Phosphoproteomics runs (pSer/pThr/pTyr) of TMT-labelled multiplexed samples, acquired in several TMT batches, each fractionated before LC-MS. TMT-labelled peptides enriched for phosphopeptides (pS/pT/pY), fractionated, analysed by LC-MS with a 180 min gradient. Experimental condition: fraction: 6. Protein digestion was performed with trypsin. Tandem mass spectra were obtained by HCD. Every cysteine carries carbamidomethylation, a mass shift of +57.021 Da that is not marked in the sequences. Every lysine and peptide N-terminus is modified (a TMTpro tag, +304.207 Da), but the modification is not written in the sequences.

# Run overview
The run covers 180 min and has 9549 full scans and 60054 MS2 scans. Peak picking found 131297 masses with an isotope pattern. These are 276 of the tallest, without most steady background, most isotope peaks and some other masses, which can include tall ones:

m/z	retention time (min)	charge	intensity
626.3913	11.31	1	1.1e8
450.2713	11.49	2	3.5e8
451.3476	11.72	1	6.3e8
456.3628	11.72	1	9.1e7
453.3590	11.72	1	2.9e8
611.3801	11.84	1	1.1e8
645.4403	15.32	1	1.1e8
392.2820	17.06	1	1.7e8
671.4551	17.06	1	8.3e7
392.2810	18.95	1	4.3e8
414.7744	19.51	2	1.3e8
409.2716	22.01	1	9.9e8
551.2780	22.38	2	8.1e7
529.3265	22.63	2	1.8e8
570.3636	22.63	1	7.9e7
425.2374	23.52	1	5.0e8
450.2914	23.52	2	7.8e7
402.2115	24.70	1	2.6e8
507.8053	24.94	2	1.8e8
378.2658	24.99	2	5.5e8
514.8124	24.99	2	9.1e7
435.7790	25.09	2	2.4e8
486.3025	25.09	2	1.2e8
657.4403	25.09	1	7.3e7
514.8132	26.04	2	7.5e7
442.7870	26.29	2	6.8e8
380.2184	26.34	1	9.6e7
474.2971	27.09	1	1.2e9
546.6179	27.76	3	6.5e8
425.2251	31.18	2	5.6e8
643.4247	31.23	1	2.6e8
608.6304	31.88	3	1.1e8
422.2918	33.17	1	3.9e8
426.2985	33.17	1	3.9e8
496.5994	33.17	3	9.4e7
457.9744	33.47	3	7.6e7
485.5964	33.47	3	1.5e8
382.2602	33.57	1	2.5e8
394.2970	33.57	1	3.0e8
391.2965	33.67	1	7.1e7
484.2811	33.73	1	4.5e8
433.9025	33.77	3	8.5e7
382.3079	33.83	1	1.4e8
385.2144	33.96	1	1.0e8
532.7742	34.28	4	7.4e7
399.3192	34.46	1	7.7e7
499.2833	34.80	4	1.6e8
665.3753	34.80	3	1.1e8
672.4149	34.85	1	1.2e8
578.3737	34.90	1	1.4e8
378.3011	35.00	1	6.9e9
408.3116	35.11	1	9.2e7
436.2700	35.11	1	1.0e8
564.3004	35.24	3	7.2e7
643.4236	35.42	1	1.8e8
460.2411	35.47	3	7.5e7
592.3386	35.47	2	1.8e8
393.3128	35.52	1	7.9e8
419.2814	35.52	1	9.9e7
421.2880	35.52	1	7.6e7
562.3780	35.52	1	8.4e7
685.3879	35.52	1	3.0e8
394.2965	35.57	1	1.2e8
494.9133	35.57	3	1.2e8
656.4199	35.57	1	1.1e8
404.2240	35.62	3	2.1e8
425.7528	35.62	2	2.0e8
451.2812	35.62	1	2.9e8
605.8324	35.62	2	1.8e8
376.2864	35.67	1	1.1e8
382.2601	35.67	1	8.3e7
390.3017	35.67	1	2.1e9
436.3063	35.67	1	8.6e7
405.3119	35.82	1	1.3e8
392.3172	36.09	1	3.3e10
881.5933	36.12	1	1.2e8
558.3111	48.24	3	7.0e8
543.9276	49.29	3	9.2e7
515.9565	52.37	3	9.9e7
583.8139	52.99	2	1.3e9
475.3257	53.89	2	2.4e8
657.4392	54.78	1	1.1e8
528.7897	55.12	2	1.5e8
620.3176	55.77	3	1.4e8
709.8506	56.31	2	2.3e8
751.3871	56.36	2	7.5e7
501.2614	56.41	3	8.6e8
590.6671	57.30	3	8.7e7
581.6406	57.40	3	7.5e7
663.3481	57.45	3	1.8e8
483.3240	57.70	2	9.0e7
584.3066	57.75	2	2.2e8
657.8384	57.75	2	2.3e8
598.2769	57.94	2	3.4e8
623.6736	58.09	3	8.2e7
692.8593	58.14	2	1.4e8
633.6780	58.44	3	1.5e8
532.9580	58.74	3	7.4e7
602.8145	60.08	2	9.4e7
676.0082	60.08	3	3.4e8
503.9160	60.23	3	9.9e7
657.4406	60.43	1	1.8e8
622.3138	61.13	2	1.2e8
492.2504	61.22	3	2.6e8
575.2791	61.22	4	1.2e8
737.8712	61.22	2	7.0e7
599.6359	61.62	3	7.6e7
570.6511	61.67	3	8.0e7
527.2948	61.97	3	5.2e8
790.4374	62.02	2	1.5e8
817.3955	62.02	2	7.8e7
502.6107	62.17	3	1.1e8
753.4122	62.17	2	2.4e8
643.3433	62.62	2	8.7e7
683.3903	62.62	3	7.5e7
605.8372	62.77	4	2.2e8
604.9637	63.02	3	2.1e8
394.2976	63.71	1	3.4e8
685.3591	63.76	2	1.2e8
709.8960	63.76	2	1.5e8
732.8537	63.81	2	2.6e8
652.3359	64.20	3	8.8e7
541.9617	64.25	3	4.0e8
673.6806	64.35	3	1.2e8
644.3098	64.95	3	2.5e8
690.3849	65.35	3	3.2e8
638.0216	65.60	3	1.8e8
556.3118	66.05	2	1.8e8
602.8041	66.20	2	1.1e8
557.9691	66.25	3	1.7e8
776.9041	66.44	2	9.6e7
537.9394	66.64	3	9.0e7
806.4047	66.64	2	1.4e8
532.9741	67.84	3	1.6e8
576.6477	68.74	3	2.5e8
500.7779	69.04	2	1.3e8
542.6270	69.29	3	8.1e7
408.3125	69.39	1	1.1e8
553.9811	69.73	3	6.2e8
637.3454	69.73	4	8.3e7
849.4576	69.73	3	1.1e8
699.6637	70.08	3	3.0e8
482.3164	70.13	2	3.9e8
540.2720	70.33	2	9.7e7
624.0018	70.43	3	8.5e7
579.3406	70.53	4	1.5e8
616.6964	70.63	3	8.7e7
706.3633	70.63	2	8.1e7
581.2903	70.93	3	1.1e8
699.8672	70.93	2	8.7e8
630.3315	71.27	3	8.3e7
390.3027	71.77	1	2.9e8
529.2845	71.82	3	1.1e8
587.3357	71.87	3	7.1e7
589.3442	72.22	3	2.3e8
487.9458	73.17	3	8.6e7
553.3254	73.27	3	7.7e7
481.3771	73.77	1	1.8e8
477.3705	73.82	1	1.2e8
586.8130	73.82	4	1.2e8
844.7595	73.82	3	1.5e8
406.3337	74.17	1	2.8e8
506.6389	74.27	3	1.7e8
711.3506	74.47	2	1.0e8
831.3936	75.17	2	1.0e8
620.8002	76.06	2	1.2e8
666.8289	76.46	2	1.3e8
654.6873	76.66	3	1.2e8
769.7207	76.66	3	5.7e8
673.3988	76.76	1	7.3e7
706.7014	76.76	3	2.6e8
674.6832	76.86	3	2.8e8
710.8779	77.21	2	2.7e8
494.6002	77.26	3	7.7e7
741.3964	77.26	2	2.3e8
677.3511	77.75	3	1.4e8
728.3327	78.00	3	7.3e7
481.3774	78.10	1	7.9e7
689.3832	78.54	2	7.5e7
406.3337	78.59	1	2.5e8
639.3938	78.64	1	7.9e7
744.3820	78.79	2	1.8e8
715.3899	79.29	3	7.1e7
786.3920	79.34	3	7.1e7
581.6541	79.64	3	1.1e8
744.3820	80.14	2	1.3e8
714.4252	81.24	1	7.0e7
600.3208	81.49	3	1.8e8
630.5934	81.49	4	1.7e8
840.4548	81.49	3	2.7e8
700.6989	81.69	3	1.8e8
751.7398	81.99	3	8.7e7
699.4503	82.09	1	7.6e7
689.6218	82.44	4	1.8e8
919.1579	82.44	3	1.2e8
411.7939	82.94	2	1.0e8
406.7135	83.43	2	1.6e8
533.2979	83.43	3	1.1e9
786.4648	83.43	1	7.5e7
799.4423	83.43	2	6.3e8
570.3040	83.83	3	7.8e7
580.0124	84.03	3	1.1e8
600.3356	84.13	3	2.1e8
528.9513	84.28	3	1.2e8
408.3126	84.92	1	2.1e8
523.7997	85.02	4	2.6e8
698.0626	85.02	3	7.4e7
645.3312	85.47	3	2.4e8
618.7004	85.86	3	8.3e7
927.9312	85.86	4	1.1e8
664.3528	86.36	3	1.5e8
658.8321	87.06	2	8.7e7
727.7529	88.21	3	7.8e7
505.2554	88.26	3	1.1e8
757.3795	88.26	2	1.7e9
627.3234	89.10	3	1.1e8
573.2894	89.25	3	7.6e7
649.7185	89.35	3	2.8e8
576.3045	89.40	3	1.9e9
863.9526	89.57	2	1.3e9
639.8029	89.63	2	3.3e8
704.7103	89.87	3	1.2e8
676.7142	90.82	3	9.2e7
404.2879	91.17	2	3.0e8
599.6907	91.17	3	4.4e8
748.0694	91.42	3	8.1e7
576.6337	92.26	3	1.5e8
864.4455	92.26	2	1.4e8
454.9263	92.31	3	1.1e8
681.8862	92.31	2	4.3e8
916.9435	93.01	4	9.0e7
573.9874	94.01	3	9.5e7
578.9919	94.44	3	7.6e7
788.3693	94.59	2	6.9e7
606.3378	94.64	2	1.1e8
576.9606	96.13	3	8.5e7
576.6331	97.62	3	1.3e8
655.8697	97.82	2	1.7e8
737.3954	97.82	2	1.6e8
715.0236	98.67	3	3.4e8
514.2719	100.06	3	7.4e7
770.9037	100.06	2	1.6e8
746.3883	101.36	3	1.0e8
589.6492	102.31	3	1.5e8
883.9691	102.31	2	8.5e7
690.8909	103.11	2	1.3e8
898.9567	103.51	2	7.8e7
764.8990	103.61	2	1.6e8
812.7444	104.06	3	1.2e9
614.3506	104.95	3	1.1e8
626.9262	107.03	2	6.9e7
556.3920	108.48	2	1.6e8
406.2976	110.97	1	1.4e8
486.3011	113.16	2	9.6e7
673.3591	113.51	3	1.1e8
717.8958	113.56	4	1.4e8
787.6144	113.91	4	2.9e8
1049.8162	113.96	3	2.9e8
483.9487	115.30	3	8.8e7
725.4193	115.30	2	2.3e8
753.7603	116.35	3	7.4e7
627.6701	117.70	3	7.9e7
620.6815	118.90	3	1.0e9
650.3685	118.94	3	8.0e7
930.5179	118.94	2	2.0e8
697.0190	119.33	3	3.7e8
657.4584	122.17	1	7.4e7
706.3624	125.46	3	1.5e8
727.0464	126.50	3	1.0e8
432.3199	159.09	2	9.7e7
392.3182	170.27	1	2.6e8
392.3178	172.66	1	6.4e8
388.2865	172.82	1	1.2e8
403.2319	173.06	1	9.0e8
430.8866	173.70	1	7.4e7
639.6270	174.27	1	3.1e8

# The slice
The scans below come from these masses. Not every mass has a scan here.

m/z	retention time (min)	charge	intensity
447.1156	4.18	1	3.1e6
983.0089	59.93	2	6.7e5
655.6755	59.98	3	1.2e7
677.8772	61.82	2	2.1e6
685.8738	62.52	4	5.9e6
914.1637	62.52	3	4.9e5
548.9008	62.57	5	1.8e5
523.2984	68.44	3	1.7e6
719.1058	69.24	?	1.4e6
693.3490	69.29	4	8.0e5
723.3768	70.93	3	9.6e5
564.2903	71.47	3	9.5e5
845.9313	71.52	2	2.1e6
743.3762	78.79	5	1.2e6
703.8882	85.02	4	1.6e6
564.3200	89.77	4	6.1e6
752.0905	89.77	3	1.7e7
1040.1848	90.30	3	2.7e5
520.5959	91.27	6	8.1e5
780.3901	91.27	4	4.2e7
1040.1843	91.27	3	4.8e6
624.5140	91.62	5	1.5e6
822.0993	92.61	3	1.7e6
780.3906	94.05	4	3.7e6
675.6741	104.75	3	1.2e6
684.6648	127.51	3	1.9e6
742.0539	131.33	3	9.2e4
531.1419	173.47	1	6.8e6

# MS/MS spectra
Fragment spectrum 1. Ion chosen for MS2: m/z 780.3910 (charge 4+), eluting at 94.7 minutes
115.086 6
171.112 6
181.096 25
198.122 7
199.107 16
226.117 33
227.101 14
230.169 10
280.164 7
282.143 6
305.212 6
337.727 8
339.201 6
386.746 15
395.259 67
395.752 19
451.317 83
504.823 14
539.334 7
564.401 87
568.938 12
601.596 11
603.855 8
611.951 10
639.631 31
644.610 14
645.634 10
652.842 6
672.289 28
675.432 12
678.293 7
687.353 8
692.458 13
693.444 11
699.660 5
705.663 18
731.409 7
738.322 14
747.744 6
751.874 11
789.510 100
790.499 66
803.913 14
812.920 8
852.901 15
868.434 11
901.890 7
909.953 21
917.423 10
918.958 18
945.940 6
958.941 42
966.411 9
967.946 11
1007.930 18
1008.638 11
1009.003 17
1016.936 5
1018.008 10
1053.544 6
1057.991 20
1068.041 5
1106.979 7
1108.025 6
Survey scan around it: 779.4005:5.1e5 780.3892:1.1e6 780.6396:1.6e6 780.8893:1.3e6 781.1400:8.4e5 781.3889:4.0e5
Fragment ions:
| m/z | ion |
|---|---|
| 451.317 | y1+ |
| 564.401 | y2+ |
| 692.458 | y3+ |
| 789.510 | y4+ |
| 395.259 | y4++ |
| 1008.638 | b3+ |
| 504.823 | b3++ |
| 652.842 | b5++ |
| 901.890 | b9++ |
| 601.596 | b9+++ |
| 966.411 | b10++ |
| 644.610 | b10+++ |
| 1016.936 | b11++ |
| 678.293 | b11+++ |
| 675.432 | y3-NH3+ |
| 386.746 | y4-NH3++ |
| 539.334 | b4-H3PO4++ |
| 603.855 | b5-H3PO4++ |
| 687.353 | b6-H3PO4++ |
| 751.874 | b7-H3PO4++ |
| 852.901 | b9-H3PO4++ |
| 917.423 | b10-H3PO4++ |
| 967.946 | b11-H3PO4++ |
| 1007.930 | b11-H2O++ |
| 1106.979 | b13-H2O++ |
| 171.112 | internal TP-CO |
| 181.096 | internal TP-H2O |
| 198.122 | internal PQ-CO |
| 199.107 | internal TP |
| 226.117 | internal PQ |
| 339.201 | internal PQL |
| 305.212 | whole tag |
Peptide candidates:
  KRDS(+79.97)ES(+79.97)ESDETPTVPQLK, 0.98

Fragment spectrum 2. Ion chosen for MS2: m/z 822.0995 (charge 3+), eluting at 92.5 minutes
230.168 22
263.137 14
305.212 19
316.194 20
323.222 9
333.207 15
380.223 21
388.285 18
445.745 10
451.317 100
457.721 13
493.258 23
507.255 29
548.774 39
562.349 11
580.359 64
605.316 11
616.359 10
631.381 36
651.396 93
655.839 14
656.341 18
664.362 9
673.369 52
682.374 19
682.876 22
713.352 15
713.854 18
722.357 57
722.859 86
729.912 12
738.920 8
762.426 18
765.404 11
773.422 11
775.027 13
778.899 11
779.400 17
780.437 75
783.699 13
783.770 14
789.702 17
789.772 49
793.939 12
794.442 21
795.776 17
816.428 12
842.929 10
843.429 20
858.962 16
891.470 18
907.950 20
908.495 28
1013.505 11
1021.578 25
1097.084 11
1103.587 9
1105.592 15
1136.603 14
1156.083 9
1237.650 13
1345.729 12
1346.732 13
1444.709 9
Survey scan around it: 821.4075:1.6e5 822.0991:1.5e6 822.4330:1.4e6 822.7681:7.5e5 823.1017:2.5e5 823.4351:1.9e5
Fragment ions:
| m/z | ion |
|---|---|
| 451.317 | y1+ |
| 580.359 | y2+ |
| 651.396 | y3+ |
| 780.437 | y4+ |
| 908.495 | y5+ |
| 1021.578 | y6+ |
| 1136.603 | y7+ |
| 1237.650 | y8+ |
| 457.721 | b5++ |
| 1013.505 | b6+ |
| 507.255 | b6++ |
| 722.357 | b10++ |
| 778.899 | b11++ |
| 842.929 | b12++ |
| 562.349 | y2-H2O+ |
| 762.426 | y4-H2O+ |
| 891.470 | y5-NH3+ |
| 445.745 | y5-H2O++ |
| 631.381 | b3-H3PO4+ |
| 316.194 | b3-H3PO4++ |
| 380.223 | b4-H3PO4++ |
| 548.774 | b7-H2O++ |
| 605.316 | b8-H2O++ |
| 655.839 | b9-H2O++ |
| 1345.729 | b10-H3PO4+ |
| 673.369 | b10-H3PO4++ |
| 713.352 | b10-H2O++ |
| 729.912 | b11-H3PO4++ |
| 793.939 | b12-H3PO4++ |
| 816.428 | p-NH3+++ |
| 305.212 | whole tag |
| 656.341 | b9-H2O++ isotope |
| 713.854 | b10-H2O++ isotope |
| 722.859 | b10++ isotope |
| 779.400 | b11++ isotope |
| 794.442 | b12-H3PO4++ isotope |
| 843.429 | b12++ isotope |
| 1346.732 | b10-H3PO4+ isotope |
Peptide candidates:
  RS(+79.97)TQGVTLTDLQEAEK, 0.50
  RST(+79.97)QGVTLTDLQEAEK, 0.50
The doubt is over which residue is modified.

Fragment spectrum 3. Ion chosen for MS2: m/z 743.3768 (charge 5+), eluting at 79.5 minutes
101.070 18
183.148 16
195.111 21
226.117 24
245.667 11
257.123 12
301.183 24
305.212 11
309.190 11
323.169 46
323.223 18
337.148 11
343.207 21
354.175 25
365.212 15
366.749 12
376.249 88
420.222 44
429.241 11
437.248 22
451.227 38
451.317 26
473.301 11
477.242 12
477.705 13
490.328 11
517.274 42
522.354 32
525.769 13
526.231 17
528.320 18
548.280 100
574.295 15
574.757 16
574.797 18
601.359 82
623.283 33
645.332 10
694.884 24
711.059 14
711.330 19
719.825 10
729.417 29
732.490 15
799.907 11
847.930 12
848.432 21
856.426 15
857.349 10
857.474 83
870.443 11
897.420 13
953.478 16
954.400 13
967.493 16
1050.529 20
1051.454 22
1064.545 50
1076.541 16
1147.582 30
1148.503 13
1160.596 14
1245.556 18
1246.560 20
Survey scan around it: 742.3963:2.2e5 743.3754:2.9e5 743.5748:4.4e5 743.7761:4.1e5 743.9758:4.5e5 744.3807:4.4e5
Fragment ions:
| m/z | ion |
|---|---|
| 343.207 | y3+ |
| 857.349 | y7+ |
| 954.400 | y8+ |
| 477.705 | y8++ |
| 1051.454 | y9+ |
| 526.231 | y9++ |
| 1148.503 | y10+ |
| 574.757 | y10++ |
| 1245.556 | y11+ |
| 623.283 | y11++ |
| 376.249 | b1+ |
| 473.301 | b2+ |
| 601.359 | b3+ |
| 729.417 | b4+ |
| 857.474 | b5+ |
| 856.426 | y8-H3PO4+ |
| 953.478 | y9-H3PO4+ |
| 477.242 | y9-H3PO4++ |
| 1050.529 | y10-H3PO4+ |
| 525.769 | y10-H3PO4++ |
| 1147.582 | y11-H3PO4+ |
| 574.295 | y11-H3PO4++ |
| 847.930 | y16-H3PO4++ |
| 323.169 | internal QPP |
| 354.175 | internal PQQ |
| 420.222 | internal QPPP |
| 451.227 | internal QQPP |
| 517.274 | internal PPPPQ |
| 548.280 | internal PPPQQ |
| 645.332 | internal PPPQQP |
| 101.070 | imm(Q) |
| 305.212 | whole tag |
| 574.797 | y11-H3PO4++ isotope |
| 848.432 | y16-H3PO4++ isotope |
| 1246.560 | y11+ isotope |
Peptide candidates:
  APQQQPPPQQPPPPQPPPQQPPPPPSYS(+79.97)PAR, 0.80
  APQQQPPPQQPPPPQPPPQQPPPPPS(+79.97)YSPAR, 0.10
The doubt is over which residue is modified.

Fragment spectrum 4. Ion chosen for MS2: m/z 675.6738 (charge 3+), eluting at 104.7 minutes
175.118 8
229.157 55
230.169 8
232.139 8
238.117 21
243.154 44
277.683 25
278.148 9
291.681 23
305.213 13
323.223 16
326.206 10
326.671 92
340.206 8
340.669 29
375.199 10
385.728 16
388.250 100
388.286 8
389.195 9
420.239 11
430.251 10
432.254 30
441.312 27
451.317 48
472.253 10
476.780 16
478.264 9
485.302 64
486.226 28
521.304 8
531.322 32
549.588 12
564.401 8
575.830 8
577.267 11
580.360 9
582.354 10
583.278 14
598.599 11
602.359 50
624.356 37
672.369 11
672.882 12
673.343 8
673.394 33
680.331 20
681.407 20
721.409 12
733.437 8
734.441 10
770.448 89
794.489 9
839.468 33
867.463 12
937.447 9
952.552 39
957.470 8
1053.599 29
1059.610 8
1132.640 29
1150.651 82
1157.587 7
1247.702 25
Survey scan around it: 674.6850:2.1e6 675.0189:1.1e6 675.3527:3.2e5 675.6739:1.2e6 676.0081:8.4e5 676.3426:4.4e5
Fragment ions:
| m/z | ion |
|---|---|
| 175.118 | y1+ |
| 232.139 | y2+ |
| 432.254 | y4+ |
| 531.322 | y5+ |
| 602.359 | y6+ |
| 673.394 | y7+ |
| 770.448 | y8+ |
| 385.728 | y8++ |
| 937.447 | y9+ |
| 673.343 | y13++ |
| 486.226 | b1+ |
| 583.278 | b2+ |
| 680.331 | b3+ |
| 839.468 | y9-H3PO4+ |
| 420.239 | y9-H3PO4++ |
| 952.552 | y10-H3PO4+ |
| 476.780 | y10-H3PO4++ |
| 1053.599 | y11-H3PO4+ |
| 1150.651 | y12-H3PO4+ |
| 575.830 | y12-H3PO4++ |
| 1247.702 | y13-H3PO4+ |
| 624.356 | y13-H3PO4++ |
| 672.882 | y14-H3PO4++ |
| 721.409 | y15-H3PO4++ |
| 485.302 | b2-H3PO4+ |
| 582.354 | b3-H3PO4+ |
| 957.470 | b6-H2O+ |
| 1157.587 | b8-H3PO4+ |
| 305.213 | whole tag |
Peptide candidates:
  T(+79.97)PPPPTLS(+79.97)PAAVTVGR, 0.99

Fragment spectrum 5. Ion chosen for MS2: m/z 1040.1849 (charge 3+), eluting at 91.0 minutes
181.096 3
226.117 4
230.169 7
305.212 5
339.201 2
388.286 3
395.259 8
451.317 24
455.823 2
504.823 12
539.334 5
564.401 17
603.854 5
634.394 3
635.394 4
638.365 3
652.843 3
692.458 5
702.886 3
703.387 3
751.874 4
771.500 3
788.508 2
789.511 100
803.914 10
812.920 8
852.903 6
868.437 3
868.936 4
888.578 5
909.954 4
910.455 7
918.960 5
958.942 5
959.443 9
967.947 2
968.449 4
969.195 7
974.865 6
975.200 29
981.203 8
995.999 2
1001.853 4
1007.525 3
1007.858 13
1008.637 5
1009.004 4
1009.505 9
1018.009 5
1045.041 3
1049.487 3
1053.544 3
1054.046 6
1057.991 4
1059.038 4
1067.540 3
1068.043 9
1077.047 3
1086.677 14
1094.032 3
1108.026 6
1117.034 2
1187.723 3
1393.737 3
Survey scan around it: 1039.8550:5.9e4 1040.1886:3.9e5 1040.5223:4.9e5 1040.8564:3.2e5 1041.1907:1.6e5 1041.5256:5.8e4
The same neutral mass as scan 1, at another charge, but 4 min earlier. Shared peaks include that scan's b3+, b3++, b5++, y1+, y2+, y3+, y4+ and y4++.
Fragment ions:
| m/z | ion |
|---|---|
| 451.317 | y1+ |
| 564.401 | y2+ |
| 692.458 | y3+ |
| 789.511 | y4+ |
| 395.259 | y4++ |
| 888.578 | y5+ |
| 1086.677 | y7+ |
| 1187.723 | y8+ |
| 1008.637 | b3+ |
| 504.823 | b3++ |
| 652.843 | b5++ |
| 771.500 | y4-H2O+ |
| 539.334 | b4-H3PO4++ |
| 603.854 | b5-H3PO4++ |
| 751.874 | b7-H3PO4++ |
| 852.903 | b9-H3PO4++ |
| 967.947 | b11-H3PO4++ |
| 1007.525 | p-H3PO4+++ |
| 226.117 | internal PQ |
| 339.201 | internal PQL |
| 305.212 | whole tag |
| 968.449 | b11-H3PO4++ isotope |
Peptide candidates:
  KRDS(+79.97)ES(+79.97)ESDETPTVPQLK, 0.85
  KRDS(+79.97)ESES(+79.97)DETPTVPQLK, 0.10
The doubt is over which residue is modified.

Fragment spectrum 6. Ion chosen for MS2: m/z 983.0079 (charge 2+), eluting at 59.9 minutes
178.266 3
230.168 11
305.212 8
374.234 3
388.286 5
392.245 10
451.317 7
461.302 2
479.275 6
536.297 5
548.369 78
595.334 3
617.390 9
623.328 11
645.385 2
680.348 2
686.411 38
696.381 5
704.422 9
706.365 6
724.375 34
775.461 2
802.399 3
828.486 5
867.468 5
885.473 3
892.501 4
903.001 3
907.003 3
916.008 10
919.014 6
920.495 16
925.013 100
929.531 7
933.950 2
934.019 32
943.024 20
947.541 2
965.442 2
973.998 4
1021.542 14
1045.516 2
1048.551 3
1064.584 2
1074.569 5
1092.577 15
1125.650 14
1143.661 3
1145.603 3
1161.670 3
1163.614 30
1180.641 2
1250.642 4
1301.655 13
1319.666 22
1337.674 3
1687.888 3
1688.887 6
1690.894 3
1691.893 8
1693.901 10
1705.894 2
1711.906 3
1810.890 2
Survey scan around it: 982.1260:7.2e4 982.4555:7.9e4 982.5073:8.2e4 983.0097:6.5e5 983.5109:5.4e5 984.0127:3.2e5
Fragment ions:
| m/z | ion |
|---|---|
| 451.317 | y1+ |
| 548.369 | y2+ |
| 802.399 | y4+ |
| 1045.516 | y7+ |
| 392.245 | b1+ |
| 479.275 | b2+ |
| 536.297 | b3+ |
| 623.328 | b4+ |
| 724.375 | b5+ |
| 920.495 | b7+ |
| 1021.542 | b8+ |
| 1092.577 | b9+ |
| 1163.614 | b10+ |
| 1250.642 | b11+ |
| 617.390 | y3-H3PO4+ |
| 704.422 | y4-H3PO4+ |
| 775.461 | y5-H3PO4+ |
| 947.541 | y7-H3PO4+ |
| 1143.661 | y9-H3PO4+ |
| 706.365 | b5-H2O+ |
| 1074.569 | b9-H2O+ |
| 1145.603 | b10-H2O+ |
| 1319.666 | b12-H3PO4+ |
| 595.334 | a4+ |
| 696.381 | a5+ |
| 892.501 | a7+ |
| 1064.584 | a9+ |
| 934.019 | p-H3PO4++ |
| 973.998 | p-H2O++ |
| 305.212 | whole tag |
Peptide candidates:
  SSGSTPVTAASS(+79.97)PK, 0.99

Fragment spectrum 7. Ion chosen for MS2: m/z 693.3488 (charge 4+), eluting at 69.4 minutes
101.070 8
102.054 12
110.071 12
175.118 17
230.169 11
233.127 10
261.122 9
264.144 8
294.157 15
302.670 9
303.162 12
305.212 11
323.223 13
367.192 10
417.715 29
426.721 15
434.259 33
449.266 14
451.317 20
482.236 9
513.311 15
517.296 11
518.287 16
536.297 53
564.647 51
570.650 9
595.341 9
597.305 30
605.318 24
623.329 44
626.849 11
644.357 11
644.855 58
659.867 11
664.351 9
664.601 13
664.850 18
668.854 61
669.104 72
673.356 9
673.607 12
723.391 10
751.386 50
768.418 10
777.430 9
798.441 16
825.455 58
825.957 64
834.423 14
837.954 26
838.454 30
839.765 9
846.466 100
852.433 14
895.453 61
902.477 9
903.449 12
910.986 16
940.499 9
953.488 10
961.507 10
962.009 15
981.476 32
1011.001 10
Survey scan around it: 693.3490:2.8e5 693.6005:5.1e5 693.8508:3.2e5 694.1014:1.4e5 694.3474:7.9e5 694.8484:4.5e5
Fragment ions:
| m/z | ion |
|---|---|
| 175.118 | y1+ |
| 513.311 | y4+ |
| 434.259 | y7++ |
| 895.453 | y14++ |
| 597.305 | y14+++ |
| 449.266 | b2+ |
| 536.297 | b3+ |
| 623.329 | b4+ |
| 751.386 | b5+ |
| 852.433 | b6+ |
| 981.476 | b7+ |
| 517.296 | y9-H3PO4++ |
| 595.341 | y10-H3PO4++ |
| 659.867 | y11-H3PO4++ |
| 846.466 | y14-H3PO4++ |
| 910.986 | y15-H3PO4++ |
| 961.507 | y16-H3PO4++ |
| 518.287 | b3-H2O+ |
| 605.318 | b4-H2O+ |
| 834.423 | b6-H2O+ |
| 903.449 | b14-H3PO4++ |
| 723.391 | a5+ |
| 668.854 | p-H3PO4++++ |
| 233.127 | internal PY-CO |
| 261.122 | internal PY |
| 101.070 | imm(Q) |
| 102.054 | imm(E) |
| 305.212 | whole tag |
| 669.104 | p-H3PO4++++ isotope |
| 962.009 | y16-H3PO4++ isotope |
Peptide candidates:
  SGSSQTEPYLERPS(+79.97)PTRPLQR, 0.95

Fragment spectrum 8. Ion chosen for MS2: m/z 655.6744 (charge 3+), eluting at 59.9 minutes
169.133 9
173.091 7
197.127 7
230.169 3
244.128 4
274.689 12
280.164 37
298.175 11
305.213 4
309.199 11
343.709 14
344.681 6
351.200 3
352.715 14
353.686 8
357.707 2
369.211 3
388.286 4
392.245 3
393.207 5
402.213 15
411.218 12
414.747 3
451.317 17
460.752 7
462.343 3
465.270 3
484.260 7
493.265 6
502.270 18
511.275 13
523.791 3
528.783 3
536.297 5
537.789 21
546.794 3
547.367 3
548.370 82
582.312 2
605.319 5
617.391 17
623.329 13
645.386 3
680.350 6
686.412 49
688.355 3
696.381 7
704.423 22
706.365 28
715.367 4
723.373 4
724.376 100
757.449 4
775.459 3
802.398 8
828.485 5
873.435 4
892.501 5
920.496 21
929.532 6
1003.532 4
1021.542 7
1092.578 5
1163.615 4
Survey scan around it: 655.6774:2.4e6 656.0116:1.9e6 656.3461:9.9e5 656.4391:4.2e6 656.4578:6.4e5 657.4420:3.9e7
Same neutral mass as scan 6, in a different charge state and at about the same time. Recurring here: that scan's b5+, b7+, b8+, b9+, b10+, y1+, y2+ and y4+.
Fragment ions:
| m/z | ion |
|---|---|
| 451.317 | y1+ |
| 548.370 | y2+ |
| 274.689 | y2++ |
| 715.367 | y3+ |
| 802.398 | y4+ |
| 873.435 | y5+ |
| 392.245 | b1+ |
| 536.297 | b3+ |
| 623.329 | b4+ |
| 724.376 | b5+ |
| 920.496 | b7+ |
| 1021.542 | b8+ |
| 1092.578 | b9+ |
| 1163.615 | b10+ |
| 617.391 | y3-H3PO4+ |
| 309.199 | y3-H3PO4++ |
| 704.423 | y4-H3PO4+ |
| 352.715 | y4-H3PO4++ |
| 775.459 | y5-H3PO4+ |
| 605.319 | b4-H2O+ |
| 706.365 | b5-H2O+ |
| 1003.532 | b8-H2O+ |
| 696.381 | a5+ |
| 892.501 | a7+ |
| 169.133 | internal PV-CO |
| 173.091 | internal TA |
| 197.127 | internal PV |
| 244.128 | internal TAA |
| 280.164 | internal TPV-H2O |
| 298.175 | internal TPV |
| 369.211 | internal PVTA |
| 305.213 | whole tag |
Peptide candidates:
  SSGSTPVTAASS(+79.97)PK, 0.99

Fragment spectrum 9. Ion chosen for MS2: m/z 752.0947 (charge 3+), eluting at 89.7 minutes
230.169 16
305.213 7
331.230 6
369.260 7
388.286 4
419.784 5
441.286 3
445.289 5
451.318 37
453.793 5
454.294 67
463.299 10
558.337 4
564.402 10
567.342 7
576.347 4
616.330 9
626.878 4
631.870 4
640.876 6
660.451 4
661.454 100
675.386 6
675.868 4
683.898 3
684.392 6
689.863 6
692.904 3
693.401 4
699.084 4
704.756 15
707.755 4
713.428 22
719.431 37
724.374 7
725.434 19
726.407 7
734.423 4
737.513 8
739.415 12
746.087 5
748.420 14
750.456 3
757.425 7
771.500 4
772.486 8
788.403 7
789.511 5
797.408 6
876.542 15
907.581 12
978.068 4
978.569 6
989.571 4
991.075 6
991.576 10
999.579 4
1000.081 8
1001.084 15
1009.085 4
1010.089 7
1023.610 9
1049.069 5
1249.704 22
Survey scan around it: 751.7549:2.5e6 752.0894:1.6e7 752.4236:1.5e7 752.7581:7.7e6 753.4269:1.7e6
Fragment ions:
| m/z | ion |
|---|---|
| 451.318 | y1+ |
| 564.402 | y2+ |
| 661.454 | y3+ |
| 331.230 | y3++ |
| 789.511 | y4+ |
| 876.542 | y5+ |
| 1023.610 | y6+ |
| 1249.704 | y8+ |
| 737.513 | b1+ |
| 369.260 | b1++ |
| 419.784 | b2++ |
| 616.330 | b5++ |
| 689.863 | b6++ |
| 797.408 | b8++ |
| 771.500 | y4-H2O+ |
| 772.486 | y4-NH3+ |
| 907.581 | b3-H3PO4+ |
| 454.294 | b3-H3PO4++ |
| 567.342 | b5-H3PO4++ |
| 640.876 | b6-H3PO4++ |
| 684.392 | b7-H3PO4++ |
| 724.374 | b7-H2O++ |
| 748.420 | b8-H3PO4++ |
| 788.403 | b8-H2O++ |
| 719.431 | p-H3PO4+++ |
| 746.087 | p-H2O+++ |
| 305.213 | whole tag |
Peptide candidates:
  KTS(+79.97)PEFSQPLK, 0.99

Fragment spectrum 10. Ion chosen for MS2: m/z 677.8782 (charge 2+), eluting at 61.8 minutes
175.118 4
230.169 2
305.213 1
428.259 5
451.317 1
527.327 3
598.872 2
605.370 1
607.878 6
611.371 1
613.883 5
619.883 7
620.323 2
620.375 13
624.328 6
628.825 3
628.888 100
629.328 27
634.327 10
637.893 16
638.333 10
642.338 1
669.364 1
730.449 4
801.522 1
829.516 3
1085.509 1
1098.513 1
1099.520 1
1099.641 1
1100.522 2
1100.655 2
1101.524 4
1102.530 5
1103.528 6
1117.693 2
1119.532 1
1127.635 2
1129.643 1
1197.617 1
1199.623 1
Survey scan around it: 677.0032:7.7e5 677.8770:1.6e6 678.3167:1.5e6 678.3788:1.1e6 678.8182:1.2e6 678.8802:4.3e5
Fragment ions:
| m/z | ion |
|---|---|
| 175.118 | y1+ |
| 428.259 | y4+ |
| 527.327 | y5+ |
| 730.449 | b4-H3PO4+ |
| 829.516 | b5-H3PO4+ |
| 628.888 | p-H3PO4++ |
| 669.364 | p-NH3++ |
| 305.213 | whole tag |
Peptide candidates:
  LRSS(+79.97)VPGVR, 0.30
  LRS(+79.97)SVPGVR, 0.20
The doubt is over which residue is modified.

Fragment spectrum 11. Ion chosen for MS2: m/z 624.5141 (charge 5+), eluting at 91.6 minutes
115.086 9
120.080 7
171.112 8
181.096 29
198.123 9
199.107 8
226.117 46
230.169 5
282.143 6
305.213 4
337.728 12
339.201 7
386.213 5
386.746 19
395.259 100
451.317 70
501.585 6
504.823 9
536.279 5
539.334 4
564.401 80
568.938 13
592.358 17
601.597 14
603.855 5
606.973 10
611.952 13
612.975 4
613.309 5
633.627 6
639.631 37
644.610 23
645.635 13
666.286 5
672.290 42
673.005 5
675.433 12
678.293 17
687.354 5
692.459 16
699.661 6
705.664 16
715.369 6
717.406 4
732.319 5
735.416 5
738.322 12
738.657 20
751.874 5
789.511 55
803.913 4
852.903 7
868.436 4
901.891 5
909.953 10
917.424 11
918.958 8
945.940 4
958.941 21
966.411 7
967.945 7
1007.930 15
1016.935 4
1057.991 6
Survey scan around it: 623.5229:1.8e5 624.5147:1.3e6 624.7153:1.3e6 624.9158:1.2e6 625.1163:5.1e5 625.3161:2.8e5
The same neutral mass as scan 1, in a different charge state, but 3 min earlier. Recurring here: scan 1's b10+++, b11++, b11+++, y1+, y2+, y3+, y4+ and y4++.
Fragment ions:
| m/z | ion |
|---|---|
| 451.317 | y1+ |
| 564.401 | y2+ |
| 692.459 | y3+ |
| 789.511 | y4+ |
| 395.259 | y4++ |
| 504.823 | b3++ |
| 901.891 | b9++ |
| 601.597 | b9+++ |
| 966.411 | b10++ |
| 644.610 | b10+++ |
| 1016.935 | b11++ |
| 678.293 | b11+++ |
| 675.433 | y3-NH3+ |
| 386.746 | y4-NH3++ |
| 539.334 | b4-H3PO4++ |
| 603.855 | b5-H3PO4++ |
| 687.354 | b6-H3PO4++ |
| 751.874 | b7-H3PO4++ |
| 852.903 | b9-H3PO4++ |
| 917.424 | b10-H3PO4++ |
| 967.945 | b11-H3PO4++ |
| 1007.930 | b11-H2O++ |
| 171.112 | internal TP-CO |
| 181.096 | internal TP-H2O |
| 198.123 | internal PQ-CO |
| 199.107 | internal TP |
| 226.117 | internal PQ |
| 339.201 | internal PQL |
| 305.213 | whole tag |
Peptide candidates:
  KRDS(+79.97)ES(+79.97)ESDETPTVPQLK, 0.98

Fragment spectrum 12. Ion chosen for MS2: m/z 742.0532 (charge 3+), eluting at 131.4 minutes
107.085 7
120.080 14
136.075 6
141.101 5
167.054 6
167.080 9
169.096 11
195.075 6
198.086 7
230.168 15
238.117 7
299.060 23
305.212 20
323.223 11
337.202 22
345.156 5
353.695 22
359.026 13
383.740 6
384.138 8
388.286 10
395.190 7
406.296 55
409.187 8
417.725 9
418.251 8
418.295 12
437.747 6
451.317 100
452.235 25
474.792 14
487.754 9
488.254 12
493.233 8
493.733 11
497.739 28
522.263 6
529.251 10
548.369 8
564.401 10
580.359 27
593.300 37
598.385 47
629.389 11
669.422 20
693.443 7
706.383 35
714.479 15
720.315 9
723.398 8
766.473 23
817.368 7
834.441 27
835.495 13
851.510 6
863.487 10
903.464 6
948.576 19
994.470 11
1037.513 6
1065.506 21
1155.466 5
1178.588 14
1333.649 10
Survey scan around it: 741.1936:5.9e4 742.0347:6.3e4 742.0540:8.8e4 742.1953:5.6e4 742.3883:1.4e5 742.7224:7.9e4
Fragment ions:
| m/z | ion |
|---|---|
| 451.317 | y1+ |
| 598.385 | y2+ |
| 669.422 | y3+ |
| 766.473 | y4+ |
| 383.740 | y4++ |
| 522.263 | b2+ |
| 593.300 | b3+ |
| 706.383 | b4+ |
| 834.441 | b5+ |
| 994.470 | b6+ |
| 1065.506 | b7+ |
| 1178.588 | b8+ |
| 835.495 | y5-H3PO4+ |
| 418.251 | y5-H3PO4++ |
| 948.576 | y6-H3PO4+ |
| 474.792 | y6-H3PO4++ |
| 1037.513 | a7+ |
| 141.101 | internal PA-CO |
| 169.096 | internal PA |
| 345.156 | internal CAL |
| 120.080 | imm(F) |
| 305.212 | whole tag |
Peptide candidates:
  GCALQCAILS(+79.97)PAFK, 0.99

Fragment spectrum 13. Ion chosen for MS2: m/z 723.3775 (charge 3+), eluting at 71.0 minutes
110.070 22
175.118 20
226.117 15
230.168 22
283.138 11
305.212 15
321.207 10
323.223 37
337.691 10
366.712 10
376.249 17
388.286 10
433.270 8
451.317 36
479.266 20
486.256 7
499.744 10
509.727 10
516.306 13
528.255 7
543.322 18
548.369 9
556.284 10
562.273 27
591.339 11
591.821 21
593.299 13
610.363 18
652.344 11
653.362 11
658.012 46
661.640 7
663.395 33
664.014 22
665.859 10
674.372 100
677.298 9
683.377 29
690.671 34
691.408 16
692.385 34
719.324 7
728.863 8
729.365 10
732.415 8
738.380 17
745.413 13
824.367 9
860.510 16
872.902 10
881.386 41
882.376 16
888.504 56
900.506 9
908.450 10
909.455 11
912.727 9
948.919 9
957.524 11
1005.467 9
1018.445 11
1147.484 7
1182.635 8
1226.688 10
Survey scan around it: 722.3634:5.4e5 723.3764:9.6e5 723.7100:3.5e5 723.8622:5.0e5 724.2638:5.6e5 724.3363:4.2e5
Fragment ions:
| m/z | ion |
|---|---|
| 451.317 | y1+ |
| 663.395 | y3+ |
| 499.744 | y6++ |
| 528.255 | y7++ |
| 376.249 | b1+ |
| 591.339 | b3+ |
| 692.385 | b4+ |
| 888.504 | b6+ |
| 732.415 | y4-H3PO4+ |
| 366.712 | y4-H3PO4++ |
| 900.506 | y6-H3PO4+ |
| 957.524 | y7-H3PO4+ |
| 479.266 | y7-H3PO4++ |
| 1182.635 | y9-H3PO4+ |
| 591.821 | y9-H3PO4++ |
| 674.372 | b4-H2O+ |
| 860.510 | a6+ |
| 226.117 | internal GPA |
| 283.138 | internal PQG |
| 305.212 | whole tag |
Peptide candidates:
  ASQTPVPQGPAS(+79.97)PDK, 0.99

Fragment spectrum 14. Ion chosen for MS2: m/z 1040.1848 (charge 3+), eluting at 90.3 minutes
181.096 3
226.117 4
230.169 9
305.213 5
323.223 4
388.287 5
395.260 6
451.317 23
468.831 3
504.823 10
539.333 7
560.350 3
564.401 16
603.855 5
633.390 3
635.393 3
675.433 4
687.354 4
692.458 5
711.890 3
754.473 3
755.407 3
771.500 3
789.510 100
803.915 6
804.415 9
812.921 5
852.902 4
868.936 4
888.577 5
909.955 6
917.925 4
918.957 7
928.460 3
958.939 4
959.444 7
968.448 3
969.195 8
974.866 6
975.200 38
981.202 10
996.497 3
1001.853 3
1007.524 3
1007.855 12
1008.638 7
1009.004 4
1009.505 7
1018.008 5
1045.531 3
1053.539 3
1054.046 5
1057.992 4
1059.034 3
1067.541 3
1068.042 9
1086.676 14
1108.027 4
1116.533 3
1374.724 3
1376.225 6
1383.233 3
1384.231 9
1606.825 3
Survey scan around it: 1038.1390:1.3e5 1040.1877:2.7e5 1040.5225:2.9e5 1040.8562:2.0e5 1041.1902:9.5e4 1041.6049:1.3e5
Same precursor as scan 5. A modification may sit on another residue here, which would move the fragments between the two sites. Shared peaks include that scan's b3++, y1+, y2+, y3+, y4+, y4++, y5+ and y7+.
Fragment ions:
| m/z | ion |
|---|---|
| 451.317 | y1+ |
| 564.401 | y2+ |
| 692.458 | y3+ |
| 789.510 | y4+ |
| 395.260 | y4++ |
| 888.577 | y5+ |
| 1086.676 | y7+ |
| 1008.638 | b3+ |
| 504.823 | b3++ |
| 675.433 | y3-NH3+ |
| 771.500 | y4-H2O+ |
| 539.333 | b4-H3PO4++ |
| 603.855 | b5-H3PO4++ |
| 687.354 | b6-H2O++ |
| 711.890 | b7-H3PO4++ |
| 755.407 | b8-H3PO4++ |
| 812.921 | b9-H3PO4++ |
| 852.902 | b9-H2O++ |
| 1116.533 | b14-H3PO4++ |
| 1007.524 | p-H3PO4+++ |
| 226.117 | internal PQ |
| 305.213 | whole tag |
Peptide candidates:
  KRDS(+79.97)ESESDET(+79.97)PTVPQLK, 0.90

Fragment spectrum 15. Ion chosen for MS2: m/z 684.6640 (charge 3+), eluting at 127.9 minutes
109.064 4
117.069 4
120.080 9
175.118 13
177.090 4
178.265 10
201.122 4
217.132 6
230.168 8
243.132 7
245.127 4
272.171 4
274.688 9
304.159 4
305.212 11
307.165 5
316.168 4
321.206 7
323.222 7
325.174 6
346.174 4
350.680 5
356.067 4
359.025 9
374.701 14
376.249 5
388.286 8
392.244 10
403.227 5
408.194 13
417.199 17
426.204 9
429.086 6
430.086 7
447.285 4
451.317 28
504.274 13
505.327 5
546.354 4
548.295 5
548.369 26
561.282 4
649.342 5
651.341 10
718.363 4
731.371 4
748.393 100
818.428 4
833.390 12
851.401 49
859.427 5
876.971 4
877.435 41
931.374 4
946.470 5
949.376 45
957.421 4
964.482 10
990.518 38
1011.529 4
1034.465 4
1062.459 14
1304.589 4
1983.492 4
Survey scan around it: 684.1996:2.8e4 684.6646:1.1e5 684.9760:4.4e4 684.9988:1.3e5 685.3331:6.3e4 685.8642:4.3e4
Fragment ions:
| m/z | ion |
|---|---|
| 175.118 | y1+ |
| 304.159 | y2+ |
| 403.227 | y3+ |
| 504.274 | y4+ |
| 651.341 | y5+ |
| 748.393 | y6+ |
| 374.701 | y6++ |
| 877.435 | y7+ |
| 990.518 | y8+ |
| 392.244 | b1+ |
| 949.376 | b6+ |
| 1062.459 | b7+ |
| 1304.589 | b9+ |
| 731.371 | y6-NH3+ |
| 859.427 | y7-H2O+ |
| 548.295 | b3-H3PO4+ |
| 649.342 | b4-H3PO4+ |
| 851.401 | b6-H3PO4+ |
| 931.374 | b6-H2O+ |
| 964.482 | b7-H3PO4+ |
| 1034.465 | a7+ |
| 201.122 | internal TV |
| 217.132 | internal PF-CO |
| 243.132 | internal LE |
| 245.127 | internal PF |
| 346.174 | internal PFT |
| 120.080 | imm(F) |
| 305.212 | whole tag |
Peptide candidates:
  SSS(+79.97)TSDILEPFTVER, 0.45
  SS(+79.97)STSDILEPFTVER, 0.40
  SSST(+79.97)SDILEPFTVER, 0.10
The doubt is over which residue is modified.

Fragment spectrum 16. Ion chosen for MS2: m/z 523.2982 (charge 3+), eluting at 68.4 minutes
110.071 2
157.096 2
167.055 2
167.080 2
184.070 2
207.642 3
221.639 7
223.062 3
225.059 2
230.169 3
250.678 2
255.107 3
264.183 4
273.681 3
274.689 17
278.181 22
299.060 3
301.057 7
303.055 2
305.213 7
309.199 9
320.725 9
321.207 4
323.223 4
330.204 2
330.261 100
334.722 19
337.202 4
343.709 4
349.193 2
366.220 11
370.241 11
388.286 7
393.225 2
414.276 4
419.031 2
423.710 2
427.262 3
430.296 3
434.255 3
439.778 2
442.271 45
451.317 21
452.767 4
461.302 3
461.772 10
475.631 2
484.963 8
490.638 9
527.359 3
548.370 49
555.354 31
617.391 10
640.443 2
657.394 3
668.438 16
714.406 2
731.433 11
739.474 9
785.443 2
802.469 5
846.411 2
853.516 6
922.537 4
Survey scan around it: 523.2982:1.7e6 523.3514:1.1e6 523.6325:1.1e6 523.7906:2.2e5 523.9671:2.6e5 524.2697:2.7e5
Fragment ions:
| m/z | ion |
|---|---|
| 451.317 | y1+ |
| 548.370 | y2+ |
| 274.689 | y2++ |
| 442.271 | b1+ |
| 221.639 | b1++ |
| 555.354 | b2+ |
| 278.181 | b2++ |
| 668.438 | b3+ |
| 334.722 | b3++ |
| 739.474 | b4+ |
| 370.241 | b4++ |
| 853.516 | b5+ |
| 427.262 | b5++ |
| 617.391 | y3-H3PO4+ |
| 309.199 | y3-H3PO4++ |
| 731.433 | y4-H3PO4+ |
| 366.220 | y4-H3PO4++ |
| 802.469 | y5-H3PO4+ |
| 922.537 | b6-H3PO4+ |
| 461.772 | b6-H3PO4++ |
| 414.276 | a1+ |
| 527.359 | a2+ |
| 640.443 | a3+ |
| 490.638 | p-H3PO4+++ |
| 110.071 | imm(H) |
| 305.213 | whole tag |
Peptide candidates:
  HLLANS(+79.97)PK, 0.99

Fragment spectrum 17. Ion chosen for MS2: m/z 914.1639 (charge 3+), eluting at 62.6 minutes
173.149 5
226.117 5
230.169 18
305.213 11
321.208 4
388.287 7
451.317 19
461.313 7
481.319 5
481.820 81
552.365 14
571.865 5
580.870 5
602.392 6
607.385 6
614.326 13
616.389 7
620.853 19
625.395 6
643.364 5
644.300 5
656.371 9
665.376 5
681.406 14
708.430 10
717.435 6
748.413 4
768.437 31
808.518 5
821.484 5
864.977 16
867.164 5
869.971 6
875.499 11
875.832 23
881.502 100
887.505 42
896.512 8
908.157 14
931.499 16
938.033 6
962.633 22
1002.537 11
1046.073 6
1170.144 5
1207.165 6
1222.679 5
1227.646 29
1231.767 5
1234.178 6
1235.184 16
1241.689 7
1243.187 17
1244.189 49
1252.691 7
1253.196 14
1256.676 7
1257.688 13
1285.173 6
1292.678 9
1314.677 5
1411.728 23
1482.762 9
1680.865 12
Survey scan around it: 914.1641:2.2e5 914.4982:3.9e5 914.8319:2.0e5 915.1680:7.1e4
Fragment ions:
| m/z | ion |
|---|---|
| 451.317 | y1+ |
| 552.365 | y2+ |
| 681.406 | y3+ |
| 768.437 | y4+ |
| 931.499 | y5+ |
| 1002.537 | y6+ |
| 1227.646 | y8+ |
| 614.326 | y8++ |
| 1314.677 | y9+ |
| 1411.728 | y10+ |
| 1482.762 | y11+ |
| 1680.865 | y13+ |
| 461.313 | b1+ |
| 665.376 | b6++ |
| 869.971 | b10++ |
| 962.633 | b3-H3PO4+ |
| 481.820 | b3-H3PO4++ |
| 1241.689 | b5-NH3+ |
| 580.870 | b5-H3PO4++ |
| 620.853 | b5-H2O++ |
| 1231.767 | b6-H3PO4+ |
| 616.389 | b6-H3PO4++ |
| 656.371 | b6-H2O++ |
| 708.430 | b8-H3PO4++ |
| 748.413 | b8-H2O++ |
| 938.033 | b12-H3PO4++ |
| 1046.073 | b14-H3PO4++ |
| 881.502 | p-H3PO4+++ |
| 908.157 | p-H2O+++ |
| 226.117 | internal PQ |
| 644.300 | internal PSPQAY |
| 305.213 | whole tag |
Peptide candidates:
  RKS(+79.97)PTAPSPQAYSETK, 0.99

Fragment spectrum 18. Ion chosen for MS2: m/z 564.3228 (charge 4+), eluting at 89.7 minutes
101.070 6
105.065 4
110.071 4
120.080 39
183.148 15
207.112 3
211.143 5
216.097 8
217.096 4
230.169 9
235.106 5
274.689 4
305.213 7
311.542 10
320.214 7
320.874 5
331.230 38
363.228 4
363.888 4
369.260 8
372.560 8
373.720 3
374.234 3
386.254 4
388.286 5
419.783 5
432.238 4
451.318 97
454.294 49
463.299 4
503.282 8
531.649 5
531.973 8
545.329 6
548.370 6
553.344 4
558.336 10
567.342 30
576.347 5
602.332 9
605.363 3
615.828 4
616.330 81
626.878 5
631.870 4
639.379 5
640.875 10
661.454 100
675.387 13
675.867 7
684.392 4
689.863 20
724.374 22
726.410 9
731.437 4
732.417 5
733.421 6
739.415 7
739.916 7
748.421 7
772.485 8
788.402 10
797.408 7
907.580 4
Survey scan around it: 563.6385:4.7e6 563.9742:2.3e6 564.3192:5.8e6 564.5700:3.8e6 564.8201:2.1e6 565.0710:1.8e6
Same neutral mass as scan 9, at another charge and at about the same time. Shared peaks include scan 9's b1++, b2++, b5++, b6++, b8++, y1+, y3+ and y3++.
Fragment ions:
| m/z | ion |
|---|---|
| 451.318 | y1+ |
| 661.454 | y3+ |
| 331.230 | y3++ |
| 369.260 | b1++ |
| 419.783 | b2++ |
| 503.282 | b3++ |
| 616.330 | b5++ |
| 689.863 | b6++ |
| 797.408 | b8++ |
| 772.485 | y4-NH3+ |
| 907.580 | b3-H3PO4+ |
| 454.294 | b3-H3PO4++ |
| 567.342 | b5-H3PO4++ |
| 640.875 | b6-H3PO4++ |
| 684.392 | b7-H3PO4++ |
| 724.374 | b7-H2O++ |
| 748.421 | b8-H3PO4++ |
| 788.402 | b8-H2O++ |
| 183.148 | internal PL-CO |
| 207.112 | internal FS-CO |
| 211.143 | internal PL |
| 216.097 | internal SQ |
| 217.096 | internal FS-H2O |
| 235.106 | internal FS |
| 101.070 | imm(Q) |
| 120.080 | imm(F) |
| 305.213 | whole tag |
Peptide candidates:
  KTS(+79.97)PEFSQPLK, 0.98

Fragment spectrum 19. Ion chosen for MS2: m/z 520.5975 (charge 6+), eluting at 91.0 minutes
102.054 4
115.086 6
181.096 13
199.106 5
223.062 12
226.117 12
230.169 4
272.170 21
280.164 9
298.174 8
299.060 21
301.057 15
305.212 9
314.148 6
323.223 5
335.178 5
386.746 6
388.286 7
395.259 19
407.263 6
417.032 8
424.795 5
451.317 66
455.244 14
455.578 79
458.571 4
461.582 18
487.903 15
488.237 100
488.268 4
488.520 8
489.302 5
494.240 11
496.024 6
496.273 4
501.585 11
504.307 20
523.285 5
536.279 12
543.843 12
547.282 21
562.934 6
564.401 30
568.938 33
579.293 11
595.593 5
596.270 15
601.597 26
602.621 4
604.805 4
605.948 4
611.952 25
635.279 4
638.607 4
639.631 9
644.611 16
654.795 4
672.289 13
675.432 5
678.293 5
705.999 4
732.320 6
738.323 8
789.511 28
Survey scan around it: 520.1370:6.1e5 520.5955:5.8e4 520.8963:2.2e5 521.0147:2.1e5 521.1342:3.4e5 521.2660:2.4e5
Fragment ions:
| m/z | ion |
|---|---|
| 451.317 | y1+ |
| 564.401 | y2+ |
| 789.511 | y4+ |
| 395.259 | y4++ |
| 543.843 | y7++ |
| 678.293 | b11+++ |
| 675.432 | y3-NH3+ |
| 386.746 | y4-NH3++ |
| 102.054 | imm(E) |
| 305.212 | whole tag |
Peptide candidates:
  KRDSESES(+79.97)DET(+79.97)PTVPQLK, 0.20
  KRDSES(+79.97)ESDET(+79.97)PTVPQLK, 0.10
  KRDSES(+79.97)ES(+79.97)DETPTVPQLK, 0.05
The doubt is over which residue is modified.

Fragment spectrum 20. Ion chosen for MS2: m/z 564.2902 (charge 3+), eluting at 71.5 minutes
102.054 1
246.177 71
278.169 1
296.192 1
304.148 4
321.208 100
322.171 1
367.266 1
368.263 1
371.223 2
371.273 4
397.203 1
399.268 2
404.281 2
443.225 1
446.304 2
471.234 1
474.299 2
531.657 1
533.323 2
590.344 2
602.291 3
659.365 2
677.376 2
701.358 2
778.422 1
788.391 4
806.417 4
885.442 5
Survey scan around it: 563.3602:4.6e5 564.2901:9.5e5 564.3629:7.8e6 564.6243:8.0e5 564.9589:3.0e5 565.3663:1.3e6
Fragment ions:
| m/z | ion |
|---|---|
| 602.291 | y4+ |
| 701.358 | y5+ |
| 788.391 | y6+ |
| 885.442 | y7+ |
| 443.225 | y7++ |
| 404.281 | b1+ |
| 533.323 | b2+ |
| 590.344 | b3+ |
| 677.376 | b4+ |
| 806.417 | b5+ |
| 659.365 | b4-H2O+ |
| 778.422 | a5+ |
| 102.054 | imm(E) |
Peptide candidates:
  VEGSEPSVTYYR, 0.90

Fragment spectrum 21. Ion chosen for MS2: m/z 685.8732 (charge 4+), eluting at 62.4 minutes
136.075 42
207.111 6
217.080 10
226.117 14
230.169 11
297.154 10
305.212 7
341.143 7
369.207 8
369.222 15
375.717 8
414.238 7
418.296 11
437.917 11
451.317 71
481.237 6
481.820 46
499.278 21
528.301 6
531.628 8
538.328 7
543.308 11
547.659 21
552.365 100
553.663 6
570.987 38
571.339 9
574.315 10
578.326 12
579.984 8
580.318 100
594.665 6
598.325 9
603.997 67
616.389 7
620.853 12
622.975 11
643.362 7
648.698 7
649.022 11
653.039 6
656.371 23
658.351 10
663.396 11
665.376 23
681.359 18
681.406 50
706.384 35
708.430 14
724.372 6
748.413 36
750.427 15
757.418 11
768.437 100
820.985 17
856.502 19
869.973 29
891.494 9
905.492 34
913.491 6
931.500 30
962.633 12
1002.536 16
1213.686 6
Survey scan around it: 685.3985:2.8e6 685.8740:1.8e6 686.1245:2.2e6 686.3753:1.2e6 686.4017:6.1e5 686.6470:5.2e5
The same neutral mass as scan 17, at another charge and at about the same time. The peaks in common include scan 17's b6++, b10++, y1+, y2+, y3+, y4+, y5+ and y6+.
Fragment ions:
| m/z | ion |
|---|---|
| 451.317 | y1+ |
| 552.365 | y2+ |
| 681.406 | y3+ |
| 768.437 | y4+ |
| 931.500 | y5+ |
| 1002.536 | y6+ |
| 665.376 | b6++ |
| 757.418 | b8++ |
| 869.973 | b10++ |
| 580.318 | b10+++ |
| 905.492 | b11++ |
| 603.997 | b11+++ |
| 658.351 | b12+++ |
| 663.396 | y3-H2O+ |
| 750.427 | y4-H2O+ |
| 375.717 | y4-H2O++ |
| 913.491 | y5-H2O+ |
| 962.633 | b3-H3PO4+ |
| 481.820 | b3-H3PO4++ |
| 620.853 | b5-H2O++ |
| 616.389 | b6-H3PO4++ |
| 656.371 | b6-H2O++ |
| 708.430 | b8-H3PO4++ |
| 748.413 | b8-H2O++ |
| 820.985 | b10-H3PO4++ |
| 856.502 | b11-H3PO4++ |
| 217.080 | internal SE |
| 226.117 | internal PQ |
| 297.154 | internal PQA |
| 481.237 | internal PSPQA |
| 136.075 | imm(Y) |
| 305.212 | whole tag |
Peptide candidates:
  RKS(+79.97)PTAPSPQAYSETK, 0.98

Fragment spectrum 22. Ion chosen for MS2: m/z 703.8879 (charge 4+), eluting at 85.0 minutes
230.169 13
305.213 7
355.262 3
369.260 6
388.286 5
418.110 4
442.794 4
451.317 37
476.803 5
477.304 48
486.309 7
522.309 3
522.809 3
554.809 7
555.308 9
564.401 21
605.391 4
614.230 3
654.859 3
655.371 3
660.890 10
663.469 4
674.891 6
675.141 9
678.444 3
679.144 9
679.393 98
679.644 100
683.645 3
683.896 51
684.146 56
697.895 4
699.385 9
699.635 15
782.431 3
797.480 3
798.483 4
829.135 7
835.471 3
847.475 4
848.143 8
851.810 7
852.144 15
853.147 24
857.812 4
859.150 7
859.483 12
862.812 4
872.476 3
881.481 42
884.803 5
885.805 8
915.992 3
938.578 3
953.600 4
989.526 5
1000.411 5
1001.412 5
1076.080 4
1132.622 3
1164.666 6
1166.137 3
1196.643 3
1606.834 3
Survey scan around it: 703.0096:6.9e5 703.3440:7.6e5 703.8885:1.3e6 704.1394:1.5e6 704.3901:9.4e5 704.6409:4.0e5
Fragment ions:
| m/z | ion |
|---|---|
| 451.317 | y1+ |
| 564.401 | y2+ |
| 663.469 | y3+ |
| 938.578 | y6+ |
| 1164.666 | y8+ |
| 660.890 | y9++ |
| 782.431 | y11++ |
| 881.481 | y13++ |
| 369.260 | b1++ |
| 442.794 | b2++ |
| 872.476 | y13-H2O++ |
| 915.992 | y14-H3PO4++ |
| 989.526 | y15-H3PO4++ |
| 953.600 | b3-H3PO4+ |
| 477.304 | b3-H3PO4++ |
| 697.895 | b7-H3PO4++ |
| 1076.080 | b14-H3PO4++ |
| 1132.622 | b15-H3PO4++ |
| 679.393 | p-H3PO4++++ |
| 699.385 | p-H2O++++ |
| 699.635 | p-NH3++++ |
| 305.213 | whole tag |
| 679.644 | p-H3PO4++++ isotope |
Peptide candidates:
  KFS(+79.97)PTQDRPESSTVLK, 0.95

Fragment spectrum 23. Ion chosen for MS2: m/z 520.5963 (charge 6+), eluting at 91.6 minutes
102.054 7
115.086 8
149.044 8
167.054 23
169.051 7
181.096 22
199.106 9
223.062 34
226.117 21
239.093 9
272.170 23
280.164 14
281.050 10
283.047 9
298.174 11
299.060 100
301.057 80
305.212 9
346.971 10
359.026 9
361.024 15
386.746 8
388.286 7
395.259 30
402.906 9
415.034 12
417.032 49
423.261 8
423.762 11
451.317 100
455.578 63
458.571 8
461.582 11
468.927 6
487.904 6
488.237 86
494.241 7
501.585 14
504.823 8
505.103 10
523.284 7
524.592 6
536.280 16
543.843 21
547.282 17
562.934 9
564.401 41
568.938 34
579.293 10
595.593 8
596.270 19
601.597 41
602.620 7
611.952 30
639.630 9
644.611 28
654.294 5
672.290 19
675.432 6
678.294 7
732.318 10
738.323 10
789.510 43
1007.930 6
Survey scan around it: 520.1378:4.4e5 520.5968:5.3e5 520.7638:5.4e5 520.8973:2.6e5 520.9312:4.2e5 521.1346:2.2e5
Fragment ions:
| m/z | ion |
|---|---|
| 451.317 | y1+ |
| 564.401 | y2+ |
| 789.510 | y4+ |
| 395.259 | y4++ |
| 543.843 | y7++ |
| 504.823 | b3++ |
| 678.294 | b11+++ |
| 675.432 | y3-NH3+ |
| 386.746 | y4-NH3++ |
| 1007.930 | b11-H2O++ |
| 280.164 | internal PTV-H2O |
| 298.174 | internal PTV |
| 523.284 | internal PTVPQ |
| 102.054 | imm(E) |
| 305.212 | whole tag |
Peptide candidates:
  KRDSESES(+79.97)DET(+79.97)PTVPQLK, 0.25
  KRDSES(+79.97)ES(+79.97)DETPTVPQLK, 0.15
  KRDSES(+79.97)ESDET(+79.97)PTVPQLK, 0.10
  KRDS(+79.97)ES(+79.97)ESDETPTVPQLK, 0.05
The doubt is over which residue is modified.

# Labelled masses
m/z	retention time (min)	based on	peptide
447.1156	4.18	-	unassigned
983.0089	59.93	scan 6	SSGSTPVTAASS(+79.97)PK
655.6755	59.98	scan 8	SSGSTPVTAASS(+79.97)PK
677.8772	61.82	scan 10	LRSS(+79.97)VPGVR (only a guess)
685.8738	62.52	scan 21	RKS(+79.97)PTAPSPQAYSETK
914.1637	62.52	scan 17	RKS(+79.97)PTAPSPQAYSETK
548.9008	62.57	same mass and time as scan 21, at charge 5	RKS(+79.97)PTAPSPQAYSETK
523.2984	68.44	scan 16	HLLANS(+79.97)PK
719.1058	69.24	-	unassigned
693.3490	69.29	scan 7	SGSSQTEPYLERPS(+79.97)PTRPLQR
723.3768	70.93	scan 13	ASQTPVPQGPAS(+79.97)PDK
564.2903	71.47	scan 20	VEGSEPSVTYYR
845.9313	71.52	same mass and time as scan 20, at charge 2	VEGSEPSVTYYR
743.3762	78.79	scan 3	APQQQPPPQQPPPPQPPPQQPPPPPSYS(+79.97)PAR (site uncertain)
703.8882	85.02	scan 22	KFS(+79.97)PTQDRPESSTVLK
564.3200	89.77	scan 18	KTS(+79.97)PEFSQPLK
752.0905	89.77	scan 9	KTS(+79.97)PEFSQPLK
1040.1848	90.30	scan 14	KRDS(+79.97)ESESDET(+79.97)PTVPQLK
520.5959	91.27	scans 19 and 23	KRDSESES(+79.97)DET(+79.97)PTVPQLK (only a guess)
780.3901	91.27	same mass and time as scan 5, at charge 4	KRDS(+79.97)ES(+79.97)ESDETPTVPQLK (site uncertain)
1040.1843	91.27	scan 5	KRDS(+79.97)ES(+79.97)ESDETPTVPQLK (site uncertain)
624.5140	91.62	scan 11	KRDS(+79.97)ES(+79.97)ESDETPTVPQLK
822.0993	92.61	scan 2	RS(+79.97)TQGVTLTDLQEAEK (site uncertain)
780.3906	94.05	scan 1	KRDS(+79.97)ES(+79.97)ESDETPTVPQLK
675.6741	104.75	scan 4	T(+79.97)PPPPTLS(+79.97)PAAVTVGR
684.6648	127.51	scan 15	SSS(+79.97)TSDILEPFTVER (site uncertain)
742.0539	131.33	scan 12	GCALQCAILS(+79.97)PAFK
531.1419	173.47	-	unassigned